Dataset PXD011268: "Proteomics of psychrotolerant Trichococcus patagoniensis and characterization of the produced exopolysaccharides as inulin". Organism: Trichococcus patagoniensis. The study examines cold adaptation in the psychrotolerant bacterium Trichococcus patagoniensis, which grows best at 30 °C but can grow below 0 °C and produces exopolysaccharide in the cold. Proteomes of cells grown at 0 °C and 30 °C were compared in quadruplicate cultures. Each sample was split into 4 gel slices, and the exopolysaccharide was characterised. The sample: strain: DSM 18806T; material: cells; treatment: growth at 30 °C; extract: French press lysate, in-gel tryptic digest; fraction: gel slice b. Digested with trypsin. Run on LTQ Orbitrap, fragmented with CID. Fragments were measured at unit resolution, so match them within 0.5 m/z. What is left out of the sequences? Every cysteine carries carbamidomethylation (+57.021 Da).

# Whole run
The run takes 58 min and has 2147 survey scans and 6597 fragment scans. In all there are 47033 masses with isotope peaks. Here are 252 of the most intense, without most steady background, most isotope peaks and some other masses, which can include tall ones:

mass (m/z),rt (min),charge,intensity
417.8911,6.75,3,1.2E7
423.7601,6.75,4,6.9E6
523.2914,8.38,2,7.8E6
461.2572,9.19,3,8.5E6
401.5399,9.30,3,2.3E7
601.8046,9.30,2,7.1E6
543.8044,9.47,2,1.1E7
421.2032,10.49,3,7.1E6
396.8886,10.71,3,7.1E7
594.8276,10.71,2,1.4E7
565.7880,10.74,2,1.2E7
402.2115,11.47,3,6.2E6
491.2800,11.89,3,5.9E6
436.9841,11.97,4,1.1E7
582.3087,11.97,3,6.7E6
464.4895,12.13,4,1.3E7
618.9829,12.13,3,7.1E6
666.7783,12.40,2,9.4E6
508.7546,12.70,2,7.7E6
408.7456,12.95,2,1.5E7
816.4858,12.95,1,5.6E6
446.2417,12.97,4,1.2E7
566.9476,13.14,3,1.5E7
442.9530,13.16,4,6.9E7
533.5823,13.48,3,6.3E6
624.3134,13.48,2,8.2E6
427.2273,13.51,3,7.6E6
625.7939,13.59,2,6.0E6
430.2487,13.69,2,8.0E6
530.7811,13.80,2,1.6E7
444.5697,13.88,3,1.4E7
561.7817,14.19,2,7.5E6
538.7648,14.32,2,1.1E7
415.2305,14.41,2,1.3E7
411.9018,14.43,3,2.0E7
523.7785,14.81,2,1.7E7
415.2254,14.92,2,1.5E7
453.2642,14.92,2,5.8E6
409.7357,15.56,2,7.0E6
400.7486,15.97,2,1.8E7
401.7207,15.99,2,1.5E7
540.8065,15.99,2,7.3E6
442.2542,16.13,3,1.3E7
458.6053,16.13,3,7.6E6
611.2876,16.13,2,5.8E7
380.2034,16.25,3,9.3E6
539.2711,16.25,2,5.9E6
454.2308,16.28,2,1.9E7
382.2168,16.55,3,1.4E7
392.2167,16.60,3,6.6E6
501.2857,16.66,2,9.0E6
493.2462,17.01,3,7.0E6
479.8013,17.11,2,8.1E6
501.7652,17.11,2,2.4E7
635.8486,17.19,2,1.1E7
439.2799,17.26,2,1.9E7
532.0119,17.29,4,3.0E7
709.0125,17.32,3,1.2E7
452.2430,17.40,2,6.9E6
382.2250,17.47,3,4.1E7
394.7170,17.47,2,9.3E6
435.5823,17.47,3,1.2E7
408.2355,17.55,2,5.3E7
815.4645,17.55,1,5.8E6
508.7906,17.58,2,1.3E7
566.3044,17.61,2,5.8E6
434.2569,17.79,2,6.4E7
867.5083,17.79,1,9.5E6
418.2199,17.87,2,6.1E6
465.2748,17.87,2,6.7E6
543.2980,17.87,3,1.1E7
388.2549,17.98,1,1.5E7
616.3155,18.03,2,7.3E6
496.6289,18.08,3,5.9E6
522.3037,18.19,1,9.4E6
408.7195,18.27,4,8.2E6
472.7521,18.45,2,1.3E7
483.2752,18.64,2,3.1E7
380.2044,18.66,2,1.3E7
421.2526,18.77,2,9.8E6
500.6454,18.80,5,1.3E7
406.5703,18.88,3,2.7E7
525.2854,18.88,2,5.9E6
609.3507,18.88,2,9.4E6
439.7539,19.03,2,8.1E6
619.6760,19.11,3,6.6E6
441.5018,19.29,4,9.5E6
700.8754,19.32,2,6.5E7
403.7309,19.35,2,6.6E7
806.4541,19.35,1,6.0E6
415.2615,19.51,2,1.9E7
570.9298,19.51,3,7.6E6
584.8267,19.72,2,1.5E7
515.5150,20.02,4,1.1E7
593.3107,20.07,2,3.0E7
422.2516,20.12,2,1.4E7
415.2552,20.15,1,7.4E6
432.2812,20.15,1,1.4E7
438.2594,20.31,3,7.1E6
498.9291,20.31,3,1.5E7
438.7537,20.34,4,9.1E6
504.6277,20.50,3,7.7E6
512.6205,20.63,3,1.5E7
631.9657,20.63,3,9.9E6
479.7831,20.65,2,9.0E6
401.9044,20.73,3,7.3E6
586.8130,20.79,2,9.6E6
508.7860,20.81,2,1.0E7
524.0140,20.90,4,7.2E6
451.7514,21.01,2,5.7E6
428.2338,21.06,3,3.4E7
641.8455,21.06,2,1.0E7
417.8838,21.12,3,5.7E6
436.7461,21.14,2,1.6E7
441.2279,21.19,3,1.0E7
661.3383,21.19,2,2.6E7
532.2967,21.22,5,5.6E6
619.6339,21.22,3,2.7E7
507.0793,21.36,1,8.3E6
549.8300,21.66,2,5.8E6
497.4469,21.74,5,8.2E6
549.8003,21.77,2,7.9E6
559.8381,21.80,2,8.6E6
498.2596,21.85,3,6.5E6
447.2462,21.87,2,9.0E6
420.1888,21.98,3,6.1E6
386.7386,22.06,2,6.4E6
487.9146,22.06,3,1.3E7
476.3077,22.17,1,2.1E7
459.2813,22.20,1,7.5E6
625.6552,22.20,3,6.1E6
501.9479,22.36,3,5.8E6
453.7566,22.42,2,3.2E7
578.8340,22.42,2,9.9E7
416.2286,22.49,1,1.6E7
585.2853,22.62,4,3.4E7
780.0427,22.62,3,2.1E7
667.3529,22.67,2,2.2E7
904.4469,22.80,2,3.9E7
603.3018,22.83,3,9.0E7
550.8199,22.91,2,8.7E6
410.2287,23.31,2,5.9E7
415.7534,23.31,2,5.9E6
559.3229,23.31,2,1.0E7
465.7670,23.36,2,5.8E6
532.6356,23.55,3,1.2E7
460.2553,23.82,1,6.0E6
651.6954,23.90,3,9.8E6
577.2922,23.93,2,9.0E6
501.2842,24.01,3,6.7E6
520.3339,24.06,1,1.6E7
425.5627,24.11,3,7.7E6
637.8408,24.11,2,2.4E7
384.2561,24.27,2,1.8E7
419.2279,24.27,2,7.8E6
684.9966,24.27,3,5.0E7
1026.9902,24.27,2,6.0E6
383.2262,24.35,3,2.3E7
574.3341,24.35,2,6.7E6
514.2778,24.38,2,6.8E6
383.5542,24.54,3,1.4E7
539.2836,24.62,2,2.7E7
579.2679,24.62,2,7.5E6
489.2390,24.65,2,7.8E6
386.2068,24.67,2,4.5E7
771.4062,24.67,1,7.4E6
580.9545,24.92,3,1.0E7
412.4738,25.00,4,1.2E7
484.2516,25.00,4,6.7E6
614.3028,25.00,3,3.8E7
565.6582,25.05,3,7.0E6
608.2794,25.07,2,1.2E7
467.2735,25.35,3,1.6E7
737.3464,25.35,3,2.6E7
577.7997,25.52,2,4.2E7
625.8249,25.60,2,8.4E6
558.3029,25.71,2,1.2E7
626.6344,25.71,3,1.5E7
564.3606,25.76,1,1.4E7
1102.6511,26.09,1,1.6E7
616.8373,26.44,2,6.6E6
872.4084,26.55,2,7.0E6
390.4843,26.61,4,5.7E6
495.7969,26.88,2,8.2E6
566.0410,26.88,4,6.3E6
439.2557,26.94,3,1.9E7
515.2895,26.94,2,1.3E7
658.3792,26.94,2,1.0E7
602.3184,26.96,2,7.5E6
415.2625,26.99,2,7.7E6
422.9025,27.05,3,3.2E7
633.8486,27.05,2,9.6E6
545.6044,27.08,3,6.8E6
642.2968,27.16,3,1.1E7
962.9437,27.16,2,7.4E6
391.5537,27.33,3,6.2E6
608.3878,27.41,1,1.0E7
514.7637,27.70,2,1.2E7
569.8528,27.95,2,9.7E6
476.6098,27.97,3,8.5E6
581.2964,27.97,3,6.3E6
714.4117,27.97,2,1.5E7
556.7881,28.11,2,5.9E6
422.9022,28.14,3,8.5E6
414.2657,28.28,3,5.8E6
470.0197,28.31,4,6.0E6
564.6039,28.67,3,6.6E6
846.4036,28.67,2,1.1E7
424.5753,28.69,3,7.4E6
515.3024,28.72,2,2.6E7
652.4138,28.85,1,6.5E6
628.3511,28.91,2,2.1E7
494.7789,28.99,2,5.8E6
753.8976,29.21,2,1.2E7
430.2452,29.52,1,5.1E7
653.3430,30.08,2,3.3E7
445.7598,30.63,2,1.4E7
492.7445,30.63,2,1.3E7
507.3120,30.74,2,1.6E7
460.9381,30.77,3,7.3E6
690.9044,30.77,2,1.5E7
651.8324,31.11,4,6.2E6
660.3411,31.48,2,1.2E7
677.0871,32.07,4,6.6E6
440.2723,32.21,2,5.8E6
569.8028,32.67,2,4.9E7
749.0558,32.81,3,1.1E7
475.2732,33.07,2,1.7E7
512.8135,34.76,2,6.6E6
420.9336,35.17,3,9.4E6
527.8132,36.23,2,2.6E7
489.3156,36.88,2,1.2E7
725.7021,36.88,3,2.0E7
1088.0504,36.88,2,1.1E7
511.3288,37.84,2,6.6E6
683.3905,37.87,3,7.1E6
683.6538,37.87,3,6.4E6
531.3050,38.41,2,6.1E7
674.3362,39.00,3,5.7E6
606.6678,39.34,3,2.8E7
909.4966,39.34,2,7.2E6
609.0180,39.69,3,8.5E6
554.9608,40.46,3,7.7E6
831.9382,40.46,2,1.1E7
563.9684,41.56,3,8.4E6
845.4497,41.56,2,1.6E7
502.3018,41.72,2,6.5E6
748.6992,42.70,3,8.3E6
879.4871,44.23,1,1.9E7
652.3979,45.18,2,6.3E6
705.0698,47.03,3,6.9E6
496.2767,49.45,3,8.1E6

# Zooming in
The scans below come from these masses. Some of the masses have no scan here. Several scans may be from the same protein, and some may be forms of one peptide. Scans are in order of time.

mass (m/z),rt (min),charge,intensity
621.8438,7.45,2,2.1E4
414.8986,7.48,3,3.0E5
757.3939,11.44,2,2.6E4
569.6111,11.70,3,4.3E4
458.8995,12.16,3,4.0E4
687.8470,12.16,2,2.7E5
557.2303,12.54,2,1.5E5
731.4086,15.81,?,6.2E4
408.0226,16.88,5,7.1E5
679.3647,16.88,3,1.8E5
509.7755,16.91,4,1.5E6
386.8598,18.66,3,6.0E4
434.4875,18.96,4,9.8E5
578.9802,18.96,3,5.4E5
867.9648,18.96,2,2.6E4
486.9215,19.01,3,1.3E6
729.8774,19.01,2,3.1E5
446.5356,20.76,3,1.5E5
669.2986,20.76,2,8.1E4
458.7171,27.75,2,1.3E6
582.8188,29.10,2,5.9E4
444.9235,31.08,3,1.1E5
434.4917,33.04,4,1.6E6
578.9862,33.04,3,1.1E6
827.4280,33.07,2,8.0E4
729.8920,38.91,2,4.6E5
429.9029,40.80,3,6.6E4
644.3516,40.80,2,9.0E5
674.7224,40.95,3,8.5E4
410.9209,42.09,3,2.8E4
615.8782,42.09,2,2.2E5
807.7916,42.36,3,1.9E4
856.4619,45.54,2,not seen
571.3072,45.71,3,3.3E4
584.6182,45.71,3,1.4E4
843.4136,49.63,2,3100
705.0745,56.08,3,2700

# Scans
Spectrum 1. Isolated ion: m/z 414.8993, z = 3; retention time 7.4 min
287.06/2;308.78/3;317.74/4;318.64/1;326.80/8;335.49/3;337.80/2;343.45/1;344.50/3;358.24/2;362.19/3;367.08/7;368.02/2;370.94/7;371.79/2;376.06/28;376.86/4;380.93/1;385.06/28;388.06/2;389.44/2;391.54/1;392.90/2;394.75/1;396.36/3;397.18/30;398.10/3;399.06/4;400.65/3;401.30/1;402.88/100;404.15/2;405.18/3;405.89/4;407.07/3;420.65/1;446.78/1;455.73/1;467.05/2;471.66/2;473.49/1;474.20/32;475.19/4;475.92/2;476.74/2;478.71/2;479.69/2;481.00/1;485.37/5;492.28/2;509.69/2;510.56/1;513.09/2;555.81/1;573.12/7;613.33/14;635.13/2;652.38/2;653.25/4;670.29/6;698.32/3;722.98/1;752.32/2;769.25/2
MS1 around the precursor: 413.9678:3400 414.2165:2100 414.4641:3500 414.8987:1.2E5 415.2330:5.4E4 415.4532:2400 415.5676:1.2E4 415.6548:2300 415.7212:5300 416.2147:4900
Ion assignments: 376.06 = b8-H2O++, 385.06 = b8++ or y4-H2O+, 397.18 = a4+, 402.88 = y4+, 474.20 = y5+, 475.19 = y5+ isotope, 573.12 = y6+, 670.29 = b7+
Candidate peptides:
1. QKAPGSTVAGQAK [98%]
Protein: Phosphate acetyltransferase (C8U37_12332, A0A2T5IBR3)

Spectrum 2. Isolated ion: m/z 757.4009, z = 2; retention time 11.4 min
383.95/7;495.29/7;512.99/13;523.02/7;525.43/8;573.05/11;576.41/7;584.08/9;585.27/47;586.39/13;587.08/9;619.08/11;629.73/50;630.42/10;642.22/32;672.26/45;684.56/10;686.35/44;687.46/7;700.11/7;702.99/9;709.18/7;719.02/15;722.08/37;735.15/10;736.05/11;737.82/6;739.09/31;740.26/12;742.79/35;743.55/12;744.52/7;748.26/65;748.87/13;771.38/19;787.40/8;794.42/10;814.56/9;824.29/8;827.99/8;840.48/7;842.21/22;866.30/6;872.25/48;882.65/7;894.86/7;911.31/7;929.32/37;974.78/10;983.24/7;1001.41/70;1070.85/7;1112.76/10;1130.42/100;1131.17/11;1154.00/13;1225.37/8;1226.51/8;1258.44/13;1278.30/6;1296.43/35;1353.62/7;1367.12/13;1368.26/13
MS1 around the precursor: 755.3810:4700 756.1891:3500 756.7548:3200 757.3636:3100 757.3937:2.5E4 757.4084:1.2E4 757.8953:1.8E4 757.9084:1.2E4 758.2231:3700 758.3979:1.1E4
Ion assignments: 383.95 = b4+, 495.29 = b5-H2O+, 512.99 = b5+, 585.27 = y6+, 586.39 = y6+ isotope, 629.73 = y12++, 642.22 = b6+, 672.26 = y7+, 686.35 = y13++, 722.08 = y14++, 748.26 = precursor-H2O++, 771.38 = b7+, 824.29 = b8-H2O+, 842.21 = b8+, 872.25 = y9+, 911.31 = b9-H2O+, 929.32 = b9+, 983.24 = y10-H2O+, 1001.41 = y10+, 1130.42 = y11+, 1225.37 = b12+, 1226.51 = b12+ isotope, 1258.44 = y12+, 1296.43 = b13+, 1353.62 = y13-H2O+
Candidate peptides:
1. AALKEEEASPQAAAK [99%]
Protein: Superfamily II DNA/RNA helicase (C8U37_11046, A0A2T5IJX8)

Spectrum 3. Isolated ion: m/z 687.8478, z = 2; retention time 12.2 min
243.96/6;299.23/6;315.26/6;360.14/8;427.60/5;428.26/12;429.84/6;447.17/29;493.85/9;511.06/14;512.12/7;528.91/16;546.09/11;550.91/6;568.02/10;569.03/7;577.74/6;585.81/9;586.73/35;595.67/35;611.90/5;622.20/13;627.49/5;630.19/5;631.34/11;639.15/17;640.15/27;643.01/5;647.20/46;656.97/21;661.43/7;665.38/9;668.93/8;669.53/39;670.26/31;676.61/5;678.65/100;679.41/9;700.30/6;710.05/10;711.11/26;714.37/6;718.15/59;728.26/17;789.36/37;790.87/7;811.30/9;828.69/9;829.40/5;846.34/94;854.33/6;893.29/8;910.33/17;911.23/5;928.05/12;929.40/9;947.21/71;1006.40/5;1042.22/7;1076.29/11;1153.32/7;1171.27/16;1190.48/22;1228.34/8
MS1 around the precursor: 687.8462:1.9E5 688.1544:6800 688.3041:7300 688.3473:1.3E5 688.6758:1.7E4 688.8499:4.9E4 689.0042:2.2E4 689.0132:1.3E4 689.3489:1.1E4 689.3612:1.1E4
Ion assignments: 299.23 = b3+, 428.26 = b4+, 447.17 = y4+, 511.06 = b5-H2O+, 546.09 = y5+, 568.02 = b6-H2O+, 595.67 = y12++, 622.20 = y13-H2O++, 630.19 = y6-NH3+, 631.34 = y13++, 639.15 = b7-H2O+, 640.15 = b7-NH3+, 647.20 = y6+, 656.97 = b7+, 678.65 = precursor-H2O++, 711.11 = b8-NH3+, 718.15 = y7+, 728.26 = b8+, 789.36 = y8+, 811.30 = b9-H2O+, 846.34 = y9+, 910.33 = b10-H2O+, 929.40 = y10-H2O+, 947.21 = y10+, 1042.22 = b11+, 1076.29 = y11+, 1153.32 = b12-H2O+, 1171.27 = b12+, 1190.48 = y12+, 1228.34 = b13+
Candidate peptides:
1. LANETGAATVNEGK [99%]
Protein: PTS system IIC component (Gat family) (C8U37_110108, A0A2T5IK24)

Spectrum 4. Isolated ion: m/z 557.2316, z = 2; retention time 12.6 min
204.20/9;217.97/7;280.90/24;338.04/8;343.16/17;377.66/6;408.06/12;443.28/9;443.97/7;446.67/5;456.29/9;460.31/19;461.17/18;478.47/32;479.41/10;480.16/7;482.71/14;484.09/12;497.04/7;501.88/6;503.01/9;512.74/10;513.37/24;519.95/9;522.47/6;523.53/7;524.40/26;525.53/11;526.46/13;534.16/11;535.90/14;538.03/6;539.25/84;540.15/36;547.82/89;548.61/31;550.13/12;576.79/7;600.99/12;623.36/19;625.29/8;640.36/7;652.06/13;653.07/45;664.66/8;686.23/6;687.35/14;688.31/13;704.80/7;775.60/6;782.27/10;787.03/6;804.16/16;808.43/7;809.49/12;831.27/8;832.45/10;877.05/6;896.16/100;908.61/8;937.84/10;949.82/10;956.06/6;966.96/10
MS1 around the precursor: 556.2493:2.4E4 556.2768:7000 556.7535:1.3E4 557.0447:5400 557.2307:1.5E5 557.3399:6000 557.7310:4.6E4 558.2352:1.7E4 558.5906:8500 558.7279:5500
Ion assignments: 217.97 = b2+, 443.97 = b4-NH3+, 524.40 = y4+, 525.53 = y4+ isotope, 547.82 = precursor-H2O++, 653.07 = y5+, 782.27 = y6+, 787.03 = b7-NH3+, 804.16 = b7+, 896.16 = y7+
Candidate peptides:
1. GCNEEDVYK [99%]
Protein: Phosphate acetyltransferase (C8U37_12332, A0A2T5IBR3)

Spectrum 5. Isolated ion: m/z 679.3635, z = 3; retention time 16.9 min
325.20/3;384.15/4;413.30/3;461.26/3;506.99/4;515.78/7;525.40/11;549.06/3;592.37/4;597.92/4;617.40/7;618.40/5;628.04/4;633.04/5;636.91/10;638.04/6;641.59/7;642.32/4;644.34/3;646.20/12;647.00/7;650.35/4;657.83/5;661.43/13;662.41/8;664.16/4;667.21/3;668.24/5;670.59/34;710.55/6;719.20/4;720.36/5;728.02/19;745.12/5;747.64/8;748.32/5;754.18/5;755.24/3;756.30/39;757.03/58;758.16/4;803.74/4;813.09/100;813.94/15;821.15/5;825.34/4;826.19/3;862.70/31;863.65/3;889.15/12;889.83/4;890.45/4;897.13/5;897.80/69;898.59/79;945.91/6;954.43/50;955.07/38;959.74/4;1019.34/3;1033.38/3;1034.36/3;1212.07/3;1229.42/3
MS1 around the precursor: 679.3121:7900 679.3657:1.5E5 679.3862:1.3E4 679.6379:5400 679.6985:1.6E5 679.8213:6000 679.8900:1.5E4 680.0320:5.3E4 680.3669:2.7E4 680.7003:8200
Ion assignments: 525.40 = b5+, 617.40 = y5+, 636.91 = y18+++, 646.20 = y12++, 710.55 = b14++, 728.02 = y13++, 747.64 = y14-H2O++, 756.30 = y14++, 813.09 = y15++, 825.34 = y7+, 826.19 = y7+ isotope, 862.70 = y16++, 889.15 = y17-H2O++, 897.80 = y17++, 954.43 = y18++
Candidate peptides:
1. KIAVIGYGSQGHAHSQNLR [99%]
Protein: Ketol-acid reductoisomerase (NADP(+)) (ilvC, A0A2T5IKW6)

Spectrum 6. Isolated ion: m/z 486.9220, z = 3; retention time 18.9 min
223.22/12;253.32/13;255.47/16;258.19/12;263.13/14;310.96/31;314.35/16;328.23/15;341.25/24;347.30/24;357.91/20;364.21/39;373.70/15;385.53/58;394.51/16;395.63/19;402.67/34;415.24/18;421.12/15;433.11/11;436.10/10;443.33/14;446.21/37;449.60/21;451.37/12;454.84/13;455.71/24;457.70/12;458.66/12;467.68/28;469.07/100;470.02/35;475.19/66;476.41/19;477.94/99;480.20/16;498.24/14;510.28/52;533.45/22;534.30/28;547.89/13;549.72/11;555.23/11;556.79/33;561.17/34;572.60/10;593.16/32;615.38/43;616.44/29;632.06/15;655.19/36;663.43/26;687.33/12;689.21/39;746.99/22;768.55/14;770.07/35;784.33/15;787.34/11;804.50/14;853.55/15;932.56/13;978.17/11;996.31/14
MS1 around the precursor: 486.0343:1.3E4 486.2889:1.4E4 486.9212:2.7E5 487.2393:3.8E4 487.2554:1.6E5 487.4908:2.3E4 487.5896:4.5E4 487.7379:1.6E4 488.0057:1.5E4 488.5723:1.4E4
Ion assignments: 328.23 = b5++, 385.53 = b6++, 402.67 = y7++, 446.21 = y4+, 449.60 = b7++, 498.24 = b8-H2O++, 556.79 = b9++, 561.17 = y5+, 615.38 = y10++, 655.19 = b5+, 689.21 = y6+
Candidate peptides:
1. TKVYYDQDVTVK [99%]
Protein: Ketol-acid reductoisomerase (NADP(+)) (ilvC, A0A2T5IKW6)

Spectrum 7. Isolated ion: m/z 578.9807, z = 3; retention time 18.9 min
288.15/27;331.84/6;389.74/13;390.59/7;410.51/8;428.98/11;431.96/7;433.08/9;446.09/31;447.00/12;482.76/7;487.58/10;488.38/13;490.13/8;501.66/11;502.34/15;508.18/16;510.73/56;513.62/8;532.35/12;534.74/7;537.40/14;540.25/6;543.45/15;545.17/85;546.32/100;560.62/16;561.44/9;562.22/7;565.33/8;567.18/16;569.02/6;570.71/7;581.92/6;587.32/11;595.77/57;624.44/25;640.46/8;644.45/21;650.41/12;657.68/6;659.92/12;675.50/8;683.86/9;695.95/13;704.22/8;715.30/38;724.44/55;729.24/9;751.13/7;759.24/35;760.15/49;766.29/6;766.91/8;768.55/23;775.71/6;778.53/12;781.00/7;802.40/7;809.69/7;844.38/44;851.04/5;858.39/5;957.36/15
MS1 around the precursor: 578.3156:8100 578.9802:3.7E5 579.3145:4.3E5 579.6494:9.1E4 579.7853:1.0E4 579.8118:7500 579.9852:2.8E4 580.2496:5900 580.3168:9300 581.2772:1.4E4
Ion assignments: 288.15 = y2+, 389.74 = b7++, 446.09 = b8++, 488.38 = y4+, 510.73 = b9++, 537.40 = b10-H2O++, 543.45 = y10++, 545.17 = y5+, 546.32 = b10++, 595.77 = b11++, 624.44 = b12++, 640.46 = y12++, 644.45 = y6+, 650.41 = b6+, 659.92 = b13++, 715.30 = y7+, 724.44 = b14++, 768.55 = y14++, 778.53 = b7+, 781.00 = b15++, 844.38 = y8+, 957.36 = y9+
Candidate peptides:
1. AKQQGHQIEAVGAELR [99%]
Protein: Ketol-acid reductoisomerase (NADP(+)) (ilvC, A0A2T5IKW6)

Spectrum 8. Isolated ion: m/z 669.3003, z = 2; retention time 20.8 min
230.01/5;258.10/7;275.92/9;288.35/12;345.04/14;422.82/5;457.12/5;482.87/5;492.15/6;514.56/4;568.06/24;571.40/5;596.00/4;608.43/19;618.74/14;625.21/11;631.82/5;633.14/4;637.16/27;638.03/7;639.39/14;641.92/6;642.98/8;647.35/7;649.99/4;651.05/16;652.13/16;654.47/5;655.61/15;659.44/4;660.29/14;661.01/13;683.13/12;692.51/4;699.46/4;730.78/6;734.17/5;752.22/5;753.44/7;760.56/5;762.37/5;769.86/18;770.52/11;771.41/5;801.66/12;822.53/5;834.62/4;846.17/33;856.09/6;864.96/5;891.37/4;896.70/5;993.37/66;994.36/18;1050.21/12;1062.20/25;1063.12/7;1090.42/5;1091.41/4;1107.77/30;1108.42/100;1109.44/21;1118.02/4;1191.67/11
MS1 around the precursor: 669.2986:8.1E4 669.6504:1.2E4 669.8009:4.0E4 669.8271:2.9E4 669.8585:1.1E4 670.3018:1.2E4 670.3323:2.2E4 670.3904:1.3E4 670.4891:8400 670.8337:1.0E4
Ion assignments: 230.01 = b2+, 258.10 = y2-H2O+, 275.92 = y2+, 345.04 = b3+, 492.15 = b4+, 568.06 = y4+, 618.74 = y9++, 637.16 = b5-H2O+, 660.29 = precursor-H2O++, 661.01 = precursor-NH3++, 683.13 = y5+, 752.22 = b6-H2O+, 846.17 = y6+, 993.37 = y7+, 994.36 = y7+ isotope, 1062.20 = b8+, 1063.12 = b8+ isotope, 1090.42 = y8-H2O+, 1108.42 = y8+, 1109.44 = y8+ isotope
Candidate peptides:
1. TKDFYDYEEK [99%]
Protein: D-alanine--D-alanine ligase (ddl, A0A2T5IF54)

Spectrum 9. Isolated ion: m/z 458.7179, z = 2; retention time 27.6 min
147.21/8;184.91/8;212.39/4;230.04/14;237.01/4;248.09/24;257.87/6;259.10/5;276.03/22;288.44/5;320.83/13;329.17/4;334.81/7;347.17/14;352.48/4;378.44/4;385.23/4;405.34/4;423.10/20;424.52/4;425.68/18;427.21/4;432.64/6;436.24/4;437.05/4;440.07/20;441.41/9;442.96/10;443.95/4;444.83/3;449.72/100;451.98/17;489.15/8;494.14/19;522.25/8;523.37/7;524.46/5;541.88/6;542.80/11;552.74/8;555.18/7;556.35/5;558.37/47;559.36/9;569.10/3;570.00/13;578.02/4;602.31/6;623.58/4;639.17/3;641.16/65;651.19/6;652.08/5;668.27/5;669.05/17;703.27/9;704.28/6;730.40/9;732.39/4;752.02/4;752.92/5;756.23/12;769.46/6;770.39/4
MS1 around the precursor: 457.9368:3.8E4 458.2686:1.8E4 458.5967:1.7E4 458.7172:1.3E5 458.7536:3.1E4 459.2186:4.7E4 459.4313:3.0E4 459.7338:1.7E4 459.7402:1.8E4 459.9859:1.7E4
Ion assignments: 230.04 = y2-H2O+, 248.09 = y2+, 257.87 = b2-H2O+, 276.03 = b2+, 329.17 = y3-H2O+, 347.17 = y3+, 423.10 = b3+, 449.72 = precursor-H2O++, 494.14 = y4+, 570.00 = b4+, 641.16 = y5+, 651.19 = b5-H2O+, 669.05 = b5+, 756.23 = y6+
Candidate peptides:
1. CDFFVTK [99%]
Protein: D-alanine--D-alanine ligase (ddl, A0A2T5IF54)

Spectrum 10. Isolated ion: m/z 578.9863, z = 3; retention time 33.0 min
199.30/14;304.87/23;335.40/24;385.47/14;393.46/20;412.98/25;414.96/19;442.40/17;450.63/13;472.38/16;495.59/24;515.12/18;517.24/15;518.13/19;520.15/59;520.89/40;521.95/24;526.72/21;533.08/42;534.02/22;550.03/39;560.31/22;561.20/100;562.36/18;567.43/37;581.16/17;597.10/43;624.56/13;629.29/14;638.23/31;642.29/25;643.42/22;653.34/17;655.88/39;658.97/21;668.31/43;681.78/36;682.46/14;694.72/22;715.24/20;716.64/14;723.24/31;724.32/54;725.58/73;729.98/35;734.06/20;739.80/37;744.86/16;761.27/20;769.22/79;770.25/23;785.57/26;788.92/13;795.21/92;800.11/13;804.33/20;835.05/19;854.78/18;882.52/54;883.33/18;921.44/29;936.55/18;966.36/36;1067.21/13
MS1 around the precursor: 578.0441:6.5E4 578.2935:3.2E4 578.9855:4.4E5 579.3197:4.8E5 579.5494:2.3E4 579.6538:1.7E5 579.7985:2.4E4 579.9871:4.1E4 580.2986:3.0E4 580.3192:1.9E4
Ion assignments: 550.03 = y15+++, 597.10 = y5+, 629.29 = b12-H2O++, 638.23 = b12++, 653.34 = b6+, 655.88 = y12++, 668.31 = y6+, 681.78 = b13++, 724.32 = y13++, 769.22 = y7+, 770.25 = y7+ isotope, 788.92 = y14++, 795.21 = b15++, 882.52 = y8+, 883.33 = y8+ isotope, 966.36 = b9+
Candidate peptides:
1. SAEHDISILTAHSIIK [99%]
Protein: D-alanine--D-alanine ligase (ddl, A0A2T5IF54)

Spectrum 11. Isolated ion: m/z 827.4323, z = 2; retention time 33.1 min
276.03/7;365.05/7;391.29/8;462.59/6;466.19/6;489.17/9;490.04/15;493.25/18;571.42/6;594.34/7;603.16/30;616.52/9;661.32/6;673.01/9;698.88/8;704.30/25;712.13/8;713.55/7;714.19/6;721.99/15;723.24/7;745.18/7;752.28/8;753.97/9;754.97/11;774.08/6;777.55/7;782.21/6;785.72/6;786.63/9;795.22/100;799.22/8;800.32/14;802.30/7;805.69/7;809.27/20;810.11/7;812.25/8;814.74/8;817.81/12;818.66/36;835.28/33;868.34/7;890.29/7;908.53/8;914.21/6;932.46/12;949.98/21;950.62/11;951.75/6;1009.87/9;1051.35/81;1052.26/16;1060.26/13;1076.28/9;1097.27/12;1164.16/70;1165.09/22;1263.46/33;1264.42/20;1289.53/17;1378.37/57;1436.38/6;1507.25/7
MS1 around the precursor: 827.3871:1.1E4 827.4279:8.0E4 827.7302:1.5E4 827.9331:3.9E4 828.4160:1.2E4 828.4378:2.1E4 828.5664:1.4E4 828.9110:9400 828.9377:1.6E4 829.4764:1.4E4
Ion assignments: 276.03 = b2+, 365.05 = y3+, 490.04 = b4+, 493.25 = y5+, 594.34 = y6+, 603.16 = b5+, 704.30 = b6+, 721.99 = y7+, 753.97 = y14++, 802.30 = b7-NH3+, 818.66 = precursor-H2O++, 835.28 = y8+, 914.21 = b8-H2O+, 932.46 = b8+, 950.62 = y9+, 951.75 = y9+ isotope, 1051.35 = y10+, 1052.26 = y10+ isotope, 1060.26 = b9+, 1164.16 = y11+, 1165.09 = y11+ isotope, 1263.46 = y12+, 1264.42 = y12+ isotope, 1289.53 = b12+, 1378.37 = y13+, 1436.38 = b13+
Candidate peptides:
1. M[Oxidation]KDVLTDIQTGAFAK [99%]
Protein: Ketol-acid reductoisomerase (NADP(+)) (ilvC, A0A2T5IKW6)

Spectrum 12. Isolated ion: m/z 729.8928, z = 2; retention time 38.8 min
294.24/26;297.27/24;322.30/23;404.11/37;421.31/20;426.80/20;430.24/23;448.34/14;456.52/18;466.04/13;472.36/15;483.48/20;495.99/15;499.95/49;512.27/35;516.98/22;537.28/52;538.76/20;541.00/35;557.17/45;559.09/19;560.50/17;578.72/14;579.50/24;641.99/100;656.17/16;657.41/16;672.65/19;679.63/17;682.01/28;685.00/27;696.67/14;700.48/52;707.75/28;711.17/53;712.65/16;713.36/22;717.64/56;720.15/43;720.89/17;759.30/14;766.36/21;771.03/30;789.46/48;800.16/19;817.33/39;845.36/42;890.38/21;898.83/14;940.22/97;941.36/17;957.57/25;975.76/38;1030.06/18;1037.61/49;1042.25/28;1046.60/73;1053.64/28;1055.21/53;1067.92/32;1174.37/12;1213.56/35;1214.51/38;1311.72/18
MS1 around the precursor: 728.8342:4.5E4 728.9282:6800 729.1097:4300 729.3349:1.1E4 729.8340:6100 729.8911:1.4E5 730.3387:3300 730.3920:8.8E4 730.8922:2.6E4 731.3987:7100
Ion assignments: 404.11 = y4+, 560.50 = y6+, 672.65 = y13++, 720.89 = precursor-H2O++, 789.46 = y8+, 975.76 = y9+, 1046.60 = y10+
Candidate peptides:
1. DLALAWTQGVGATR [99%]
Protein: Ketol-acid reductoisomerase (NADP(+)) (ilvC, A0A2T5IKW6)

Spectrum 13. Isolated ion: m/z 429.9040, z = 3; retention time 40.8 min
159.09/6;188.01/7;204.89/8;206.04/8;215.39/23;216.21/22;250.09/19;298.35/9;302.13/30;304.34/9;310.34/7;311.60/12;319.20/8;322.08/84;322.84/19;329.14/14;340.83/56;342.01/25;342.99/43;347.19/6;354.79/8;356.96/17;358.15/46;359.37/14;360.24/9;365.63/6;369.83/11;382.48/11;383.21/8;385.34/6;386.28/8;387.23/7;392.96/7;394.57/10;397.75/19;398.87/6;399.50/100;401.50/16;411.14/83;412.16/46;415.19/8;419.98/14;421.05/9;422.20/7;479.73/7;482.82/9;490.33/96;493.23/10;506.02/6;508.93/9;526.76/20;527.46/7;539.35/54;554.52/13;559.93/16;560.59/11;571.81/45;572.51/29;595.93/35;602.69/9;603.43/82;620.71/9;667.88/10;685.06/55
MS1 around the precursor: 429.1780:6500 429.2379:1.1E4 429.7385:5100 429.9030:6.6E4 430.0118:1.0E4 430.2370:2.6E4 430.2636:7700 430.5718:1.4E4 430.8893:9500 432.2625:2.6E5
Ion assignments: 304.34 = y2+, 385.34 = y7-H2O++, 394.57 = y7++, 490.33 = y4+, 572.51 = b6+, 603.43 = y5+
Candidate peptides:
1. SSLVNAILGEER [98%]
Protein: GTPase Der (der, A0A2T5ILJ8)

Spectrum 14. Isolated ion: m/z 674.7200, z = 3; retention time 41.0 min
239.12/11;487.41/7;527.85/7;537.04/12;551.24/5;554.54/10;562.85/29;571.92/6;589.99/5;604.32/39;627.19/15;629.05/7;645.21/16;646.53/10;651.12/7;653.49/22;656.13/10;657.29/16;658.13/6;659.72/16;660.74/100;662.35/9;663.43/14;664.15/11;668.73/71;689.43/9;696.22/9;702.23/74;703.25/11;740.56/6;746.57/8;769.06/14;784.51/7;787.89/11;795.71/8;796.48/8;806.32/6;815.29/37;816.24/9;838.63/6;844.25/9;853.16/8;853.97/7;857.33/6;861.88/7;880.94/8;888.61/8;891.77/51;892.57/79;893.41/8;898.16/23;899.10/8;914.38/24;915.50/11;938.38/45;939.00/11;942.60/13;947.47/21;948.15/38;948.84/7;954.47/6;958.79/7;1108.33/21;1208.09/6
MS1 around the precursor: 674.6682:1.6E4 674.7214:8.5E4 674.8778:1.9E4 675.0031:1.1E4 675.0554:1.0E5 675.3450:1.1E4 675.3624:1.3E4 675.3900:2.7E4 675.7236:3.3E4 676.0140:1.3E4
Ion assignments: 562.85 = y11++, 604.32 = b11++, 627.19 = y12++ or y6-H2O+, 645.21 = y6+, 660.74 = b12++, 668.73 = precursor-H2O+++, 689.43 = b13++, 702.23 = y7+, 703.25 = y7+ isotope, 746.57 = b14++, 795.71 = b15++, 815.29 = y8+, 816.24 = y8+ isotope, 914.38 = y9+, 915.50 = y9+ isotope, 938.38 = b18++, 1108.33 = b10+
Candidate peptides:
1. LKAEDLVEPIVIGNVDAVK [99%]
Protein: Phosphate acetyltransferase (C8U37_12332, A0A2T5IBR3)

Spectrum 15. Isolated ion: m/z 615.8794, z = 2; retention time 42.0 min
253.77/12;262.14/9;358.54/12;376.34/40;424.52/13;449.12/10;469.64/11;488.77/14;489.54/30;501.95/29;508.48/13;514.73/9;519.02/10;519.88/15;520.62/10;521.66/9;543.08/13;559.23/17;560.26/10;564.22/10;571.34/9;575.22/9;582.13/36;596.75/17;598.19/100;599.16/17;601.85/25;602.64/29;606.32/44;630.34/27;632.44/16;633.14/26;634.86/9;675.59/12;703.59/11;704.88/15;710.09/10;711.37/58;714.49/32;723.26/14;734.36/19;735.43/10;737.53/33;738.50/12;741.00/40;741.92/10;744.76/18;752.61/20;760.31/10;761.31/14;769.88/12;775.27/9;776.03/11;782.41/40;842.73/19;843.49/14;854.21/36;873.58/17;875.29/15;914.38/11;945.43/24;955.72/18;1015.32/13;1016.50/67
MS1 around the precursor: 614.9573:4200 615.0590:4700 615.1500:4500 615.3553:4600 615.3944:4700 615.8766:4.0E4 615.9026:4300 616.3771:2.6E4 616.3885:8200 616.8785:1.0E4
Ion assignments: 449.12 = b4+, 598.19 = y5+, 599.16 = y5+ isotope, 711.37 = y6+, 782.41 = y7+, 945.43 = y8+, 1016.50 = y9+
Candidate peptides:
1. TLAYAIPLLQK [99%]
Protein: Superfamily II DNA/RNA helicase (C8U37_11046, A0A2T5IJX8)

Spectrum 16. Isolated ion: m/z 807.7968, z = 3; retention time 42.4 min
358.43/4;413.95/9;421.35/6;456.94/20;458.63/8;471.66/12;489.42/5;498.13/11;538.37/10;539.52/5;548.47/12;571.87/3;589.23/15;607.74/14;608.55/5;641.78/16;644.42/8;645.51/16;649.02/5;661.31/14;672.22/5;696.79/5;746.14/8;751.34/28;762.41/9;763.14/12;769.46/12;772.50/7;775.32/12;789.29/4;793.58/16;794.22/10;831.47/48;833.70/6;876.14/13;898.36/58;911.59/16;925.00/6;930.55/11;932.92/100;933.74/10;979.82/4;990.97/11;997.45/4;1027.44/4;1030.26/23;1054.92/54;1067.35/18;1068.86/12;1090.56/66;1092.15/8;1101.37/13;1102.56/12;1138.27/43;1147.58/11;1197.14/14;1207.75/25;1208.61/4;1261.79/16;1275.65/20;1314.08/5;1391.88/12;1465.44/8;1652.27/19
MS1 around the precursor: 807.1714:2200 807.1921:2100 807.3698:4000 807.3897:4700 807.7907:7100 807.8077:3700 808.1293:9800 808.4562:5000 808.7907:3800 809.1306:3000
Against scan 14, this peptide measures about 399.23 Da heavier. Moved by the same mass, divided by the ion's charge: scan 14's b18++ to 1138.27 (b22++ here), y7+ to 1101.37 (y11+ here), y11++ to 762.41 (y15++ here).
Ion assignments: 607.74 = y12++, 645.51 = y6+, 751.34 = b7-H2O+, 762.41 = y15++, 769.46 = b7+, 831.47 = y8+, 898.36 = b8+, 930.55 = y9+, 932.92 = y18++, 990.97 = y19++, 1027.44 = y10-NH3+, 1054.92 = y20++, 1067.35 = b20++, 1090.56 = y21++, 1101.37 = y11+, 1138.27 = b22++, 1207.75 = b11+, 1208.61 = b11+ isotope
Candidate peptides:
1. LKAEDLVEPIVIGNVDAVKEAAK [99%]
Protein: Phosphate acetyltransferase (C8U37_12332, A0A2T5IBR3)

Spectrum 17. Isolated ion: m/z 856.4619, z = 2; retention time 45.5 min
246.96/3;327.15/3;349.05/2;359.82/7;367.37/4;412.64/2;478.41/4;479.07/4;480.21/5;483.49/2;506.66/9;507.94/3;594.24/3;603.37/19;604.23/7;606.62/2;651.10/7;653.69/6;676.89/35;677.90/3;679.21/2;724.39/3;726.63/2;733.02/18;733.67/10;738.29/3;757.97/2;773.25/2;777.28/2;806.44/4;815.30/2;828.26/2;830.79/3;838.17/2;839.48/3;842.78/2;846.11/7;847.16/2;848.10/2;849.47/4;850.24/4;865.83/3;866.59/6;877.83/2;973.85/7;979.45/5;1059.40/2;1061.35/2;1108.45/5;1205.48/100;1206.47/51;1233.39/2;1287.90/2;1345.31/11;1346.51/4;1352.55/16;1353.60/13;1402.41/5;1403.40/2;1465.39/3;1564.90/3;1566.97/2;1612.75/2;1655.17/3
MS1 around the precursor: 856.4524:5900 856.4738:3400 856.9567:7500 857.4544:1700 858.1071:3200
Ion assignments: 246.96 = b2+, 349.05 = y3-H2O+, 479.07 = a4+, 480.21 = y4+, 594.24 = y5+, 603.37 = y11++, 651.10 = y6+, 676.89 = y12++, 733.67 = y13++, 738.29 = y7+, 979.45 = y9+, 1061.35 = b9+, 1108.45 = y10+, 1205.48 = y11+, 1206.47 = y11+ isotope, 1345.31 = b12+, 1346.51 = b12+ isotope, 1352.55 = y12+, 1353.60 = y12+ isotope, 1402.41 = b13+, 1403.40 = b13+ isotope
Candidate peptides:
1. VFIFPEIQSGNIGYK [99%]
Protein: Phosphate acetyltransferase (C8U37_12332, A0A2T5IBR3)

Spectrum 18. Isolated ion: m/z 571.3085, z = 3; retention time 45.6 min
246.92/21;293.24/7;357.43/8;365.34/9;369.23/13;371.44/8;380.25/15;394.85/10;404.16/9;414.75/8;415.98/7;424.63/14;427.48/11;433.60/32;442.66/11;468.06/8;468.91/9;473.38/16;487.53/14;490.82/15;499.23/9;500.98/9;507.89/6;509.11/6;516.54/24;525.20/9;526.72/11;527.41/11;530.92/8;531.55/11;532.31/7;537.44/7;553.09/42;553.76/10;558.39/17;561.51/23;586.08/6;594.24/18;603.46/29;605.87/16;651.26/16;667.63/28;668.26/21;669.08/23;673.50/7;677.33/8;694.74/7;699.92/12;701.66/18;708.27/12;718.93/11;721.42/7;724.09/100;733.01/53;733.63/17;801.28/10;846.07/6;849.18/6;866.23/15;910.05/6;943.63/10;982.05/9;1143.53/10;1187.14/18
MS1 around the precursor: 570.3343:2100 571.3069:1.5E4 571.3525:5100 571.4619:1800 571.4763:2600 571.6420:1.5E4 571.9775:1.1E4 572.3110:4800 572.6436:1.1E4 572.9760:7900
Same neutral mass as scan 17, in a different charge state and at about the same time. The peaks in common include scan 17's b2+, y5+, y6+, y11++ and y13++.
Ion assignments: 246.92 = b2+, 414.75 = b7-H2O++, 433.60 = y8++, 487.53 = b8++, 531.55 = b9++, 586.08 = b5-H2O+, 594.24 = y5+, 603.46 = y11++, 651.26 = y6+, 673.50 = b12++, 701.66 = b13++, 733.63 = y13++, 866.23 = y8+
Candidate peptides:
1. VFIFPEIQSGNIGYK [99%]
Protein: Phosphate acetyltransferase (C8U37_12332, A0A2T5IBR3)

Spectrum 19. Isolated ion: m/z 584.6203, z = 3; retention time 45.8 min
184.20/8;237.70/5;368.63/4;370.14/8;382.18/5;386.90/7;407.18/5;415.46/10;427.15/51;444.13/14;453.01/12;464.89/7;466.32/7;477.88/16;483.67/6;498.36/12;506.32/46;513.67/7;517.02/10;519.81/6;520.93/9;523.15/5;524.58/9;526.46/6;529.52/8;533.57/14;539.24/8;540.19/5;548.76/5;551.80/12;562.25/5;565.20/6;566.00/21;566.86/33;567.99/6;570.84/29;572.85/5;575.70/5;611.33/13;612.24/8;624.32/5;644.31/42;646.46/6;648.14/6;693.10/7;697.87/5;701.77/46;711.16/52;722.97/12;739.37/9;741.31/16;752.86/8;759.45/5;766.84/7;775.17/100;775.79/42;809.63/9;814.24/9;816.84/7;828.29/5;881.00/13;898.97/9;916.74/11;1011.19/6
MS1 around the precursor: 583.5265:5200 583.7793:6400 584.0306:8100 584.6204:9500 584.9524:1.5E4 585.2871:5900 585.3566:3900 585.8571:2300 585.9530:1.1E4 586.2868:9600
Ion assignments: 427.15 = y7++, 477.88 = y8++, 506.32 = y9++, 570.84 = y10++, 644.31 = y11++, 701.77 = y12++, 739.37 = y6-NH3+, 741.31 = b6+, 775.17 = y13++
Candidate peptides:
1. DSFDFEGTPFHLIAR [99%]
Protein: GTPase Der (der, A0A2T5ILJ8)

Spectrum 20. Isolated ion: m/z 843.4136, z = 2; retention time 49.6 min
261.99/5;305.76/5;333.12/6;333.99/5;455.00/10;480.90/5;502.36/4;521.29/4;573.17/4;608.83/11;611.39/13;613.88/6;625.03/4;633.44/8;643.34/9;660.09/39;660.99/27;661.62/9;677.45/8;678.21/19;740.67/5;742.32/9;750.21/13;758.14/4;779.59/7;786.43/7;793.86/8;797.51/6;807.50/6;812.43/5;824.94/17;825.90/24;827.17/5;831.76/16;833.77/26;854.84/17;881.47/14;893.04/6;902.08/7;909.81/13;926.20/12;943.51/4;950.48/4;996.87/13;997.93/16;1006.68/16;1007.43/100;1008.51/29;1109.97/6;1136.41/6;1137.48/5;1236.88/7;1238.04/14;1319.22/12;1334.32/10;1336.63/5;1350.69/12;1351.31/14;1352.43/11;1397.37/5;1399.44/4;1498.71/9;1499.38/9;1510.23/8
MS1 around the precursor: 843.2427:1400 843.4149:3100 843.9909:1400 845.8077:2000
Ion assignments: 521.29 = a4+, 611.39 = y5+, 660.09 = b5-H2O+, 678.21 = b5+, 750.21 = y12++, 758.14 = b6-NH3+, 797.51 = y6+, 833.77 = precursor-H2O++, 1007.43 = y8+, 1008.51 = y8+ isotope, 1136.41 = y9+, 1137.48 = y9+ isotope, 1336.63 = b10+, 1498.71 = y12+
Candidate peptides:
1. WFNTEPLWFDTTK via the M+1 peak [99%]
Protein: Superfamily II DNA/RNA helicase (C8U37_11046, A0A2T5IJX8)

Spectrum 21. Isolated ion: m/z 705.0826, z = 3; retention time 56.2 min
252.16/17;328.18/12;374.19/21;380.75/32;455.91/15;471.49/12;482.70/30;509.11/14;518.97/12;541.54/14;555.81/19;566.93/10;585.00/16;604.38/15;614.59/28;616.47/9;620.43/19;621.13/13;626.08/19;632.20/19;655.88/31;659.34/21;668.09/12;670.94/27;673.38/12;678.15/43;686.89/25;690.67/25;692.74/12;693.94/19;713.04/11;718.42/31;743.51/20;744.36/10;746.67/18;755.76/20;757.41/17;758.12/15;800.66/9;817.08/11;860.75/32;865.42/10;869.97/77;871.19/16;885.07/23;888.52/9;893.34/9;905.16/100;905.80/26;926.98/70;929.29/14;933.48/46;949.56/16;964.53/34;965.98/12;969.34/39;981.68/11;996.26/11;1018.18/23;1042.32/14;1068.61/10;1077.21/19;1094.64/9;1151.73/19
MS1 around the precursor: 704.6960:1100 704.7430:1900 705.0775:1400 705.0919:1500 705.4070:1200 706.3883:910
Ion assignments: none made
Candidate peptides: unidentified

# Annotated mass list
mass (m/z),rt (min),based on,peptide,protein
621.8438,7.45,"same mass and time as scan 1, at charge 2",QKAPGSTVAGQAK,Phosphate acetyltransferase (A0A2T5IBR3)
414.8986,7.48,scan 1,QKAPGSTVAGQAK,Phosphate acetyltransferase (A0A2T5IBR3)
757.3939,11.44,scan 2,AALKEEEASPQAAAK,Superfamily II DNA/RNA helicase (A0A2T5IJX8)
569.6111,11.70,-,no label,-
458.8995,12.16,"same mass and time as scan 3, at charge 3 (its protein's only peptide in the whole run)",LANETGAATVNEGK,PTS system IIC component (Gat family) (A0A2T5IK24) (rests on one peptide)
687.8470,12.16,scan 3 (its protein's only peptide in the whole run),LANETGAATVNEGK,PTS system IIC component (Gat family) (A0A2T5IK24) (rests on one peptide)
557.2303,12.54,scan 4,GCNEEDVYK,Phosphate acetyltransferase (A0A2T5IBR3)
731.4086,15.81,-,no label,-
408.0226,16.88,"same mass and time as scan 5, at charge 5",KIAVIGYGSQGHAHSQNLR,ilvC
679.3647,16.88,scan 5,KIAVIGYGSQGHAHSQNLR,ilvC
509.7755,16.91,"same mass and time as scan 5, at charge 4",KIAVIGYGSQGHAHSQNLR,ilvC
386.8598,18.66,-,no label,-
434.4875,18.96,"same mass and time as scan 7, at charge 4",AKQQGHQIEAVGAELR,ilvC
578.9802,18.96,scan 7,AKQQGHQIEAVGAELR,ilvC
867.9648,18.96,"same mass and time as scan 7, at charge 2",AKQQGHQIEAVGAELR,ilvC
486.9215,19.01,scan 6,TKVYYDQDVTVK,ilvC
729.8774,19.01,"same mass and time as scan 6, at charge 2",TKVYYDQDVTVK,ilvC
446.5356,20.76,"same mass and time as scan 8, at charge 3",TKDFYDYEEK,ddl
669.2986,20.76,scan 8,TKDFYDYEEK,ddl
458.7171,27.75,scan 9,CDFFVTK,ddl
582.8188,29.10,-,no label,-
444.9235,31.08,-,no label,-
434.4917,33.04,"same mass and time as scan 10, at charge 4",SAEHDISILTAHSIIK,ddl
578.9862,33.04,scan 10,SAEHDISILTAHSIIK,ddl
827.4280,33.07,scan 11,M[Oxidation]KDVLTDIQTGAFAK,ilvC
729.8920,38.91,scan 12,DLALAWTQGVGATR,ilvC
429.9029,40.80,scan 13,SSLVNAILGEER,der
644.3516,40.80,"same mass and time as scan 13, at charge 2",SSLVNAILGEER,der
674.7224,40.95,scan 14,LKAEDLVEPIVIGNVDAVK,Phosphate acetyltransferase (A0A2T5IBR3)
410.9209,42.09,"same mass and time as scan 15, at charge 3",TLAYAIPLLQK,Superfamily II DNA/RNA helicase (A0A2T5IJX8)
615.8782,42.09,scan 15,TLAYAIPLLQK,Superfamily II DNA/RNA helicase (A0A2T5IJX8)
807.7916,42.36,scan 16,LKAEDLVEPIVIGNVDAVKEAAK,Phosphate acetyltransferase (A0A2T5IBR3)
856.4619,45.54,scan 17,VFIFPEIQSGNIGYK,Phosphate acetyltransferase (A0A2T5IBR3)
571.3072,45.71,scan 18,VFIFPEIQSGNIGYK,Phosphate acetyltransferase (A0A2T5IBR3)
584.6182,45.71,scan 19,DSFDFEGTPFHLIAR,der
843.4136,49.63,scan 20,WFNTEPLWFDTTK via the M+1 peak,Superfamily II DNA/RNA helicase (A0A2T5IJX8)
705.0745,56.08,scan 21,no label,-

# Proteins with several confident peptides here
- Scans 1, 4, 14, 16, 17 and 18: 5 peptides of Phosphate acetyltransferase (C8U37_12332, A0A2T5IBR3). These scans cover residues 72-94, 286-313 and 341-349 of its 361 residues.
- Scans 2, 15 and 20: 3 peptides of Superfamily II DNA/RNA helicase (C8U37_11046, A0A2T5IJX8). These scans cover residues 50-60, 191-203 and 398-412 of its 440 residues.
- Scans 5, 6, 7, 11 and 12: 5 peptides of Ketol-acid reductoisomerase (NADP(+)) (ilvC, A0A2T5IKW6). These scans cover residues 2-13, 19-37, 162-175, 274-288 and 306-321 of its 331 residues.
- Scans 8, 9 and 10: 3 peptides of D-alanine--D-alanine ligase (ddl, A0A2T5IF54). These scans cover residues 11-26, 248-257 and 298-304 of its 361 residues.
- Scans 13 and 19: 2 peptides of GTPase Der (der, A0A2T5ILJ8). These scans cover residues 189-200 and 420-434 of its 437 residues.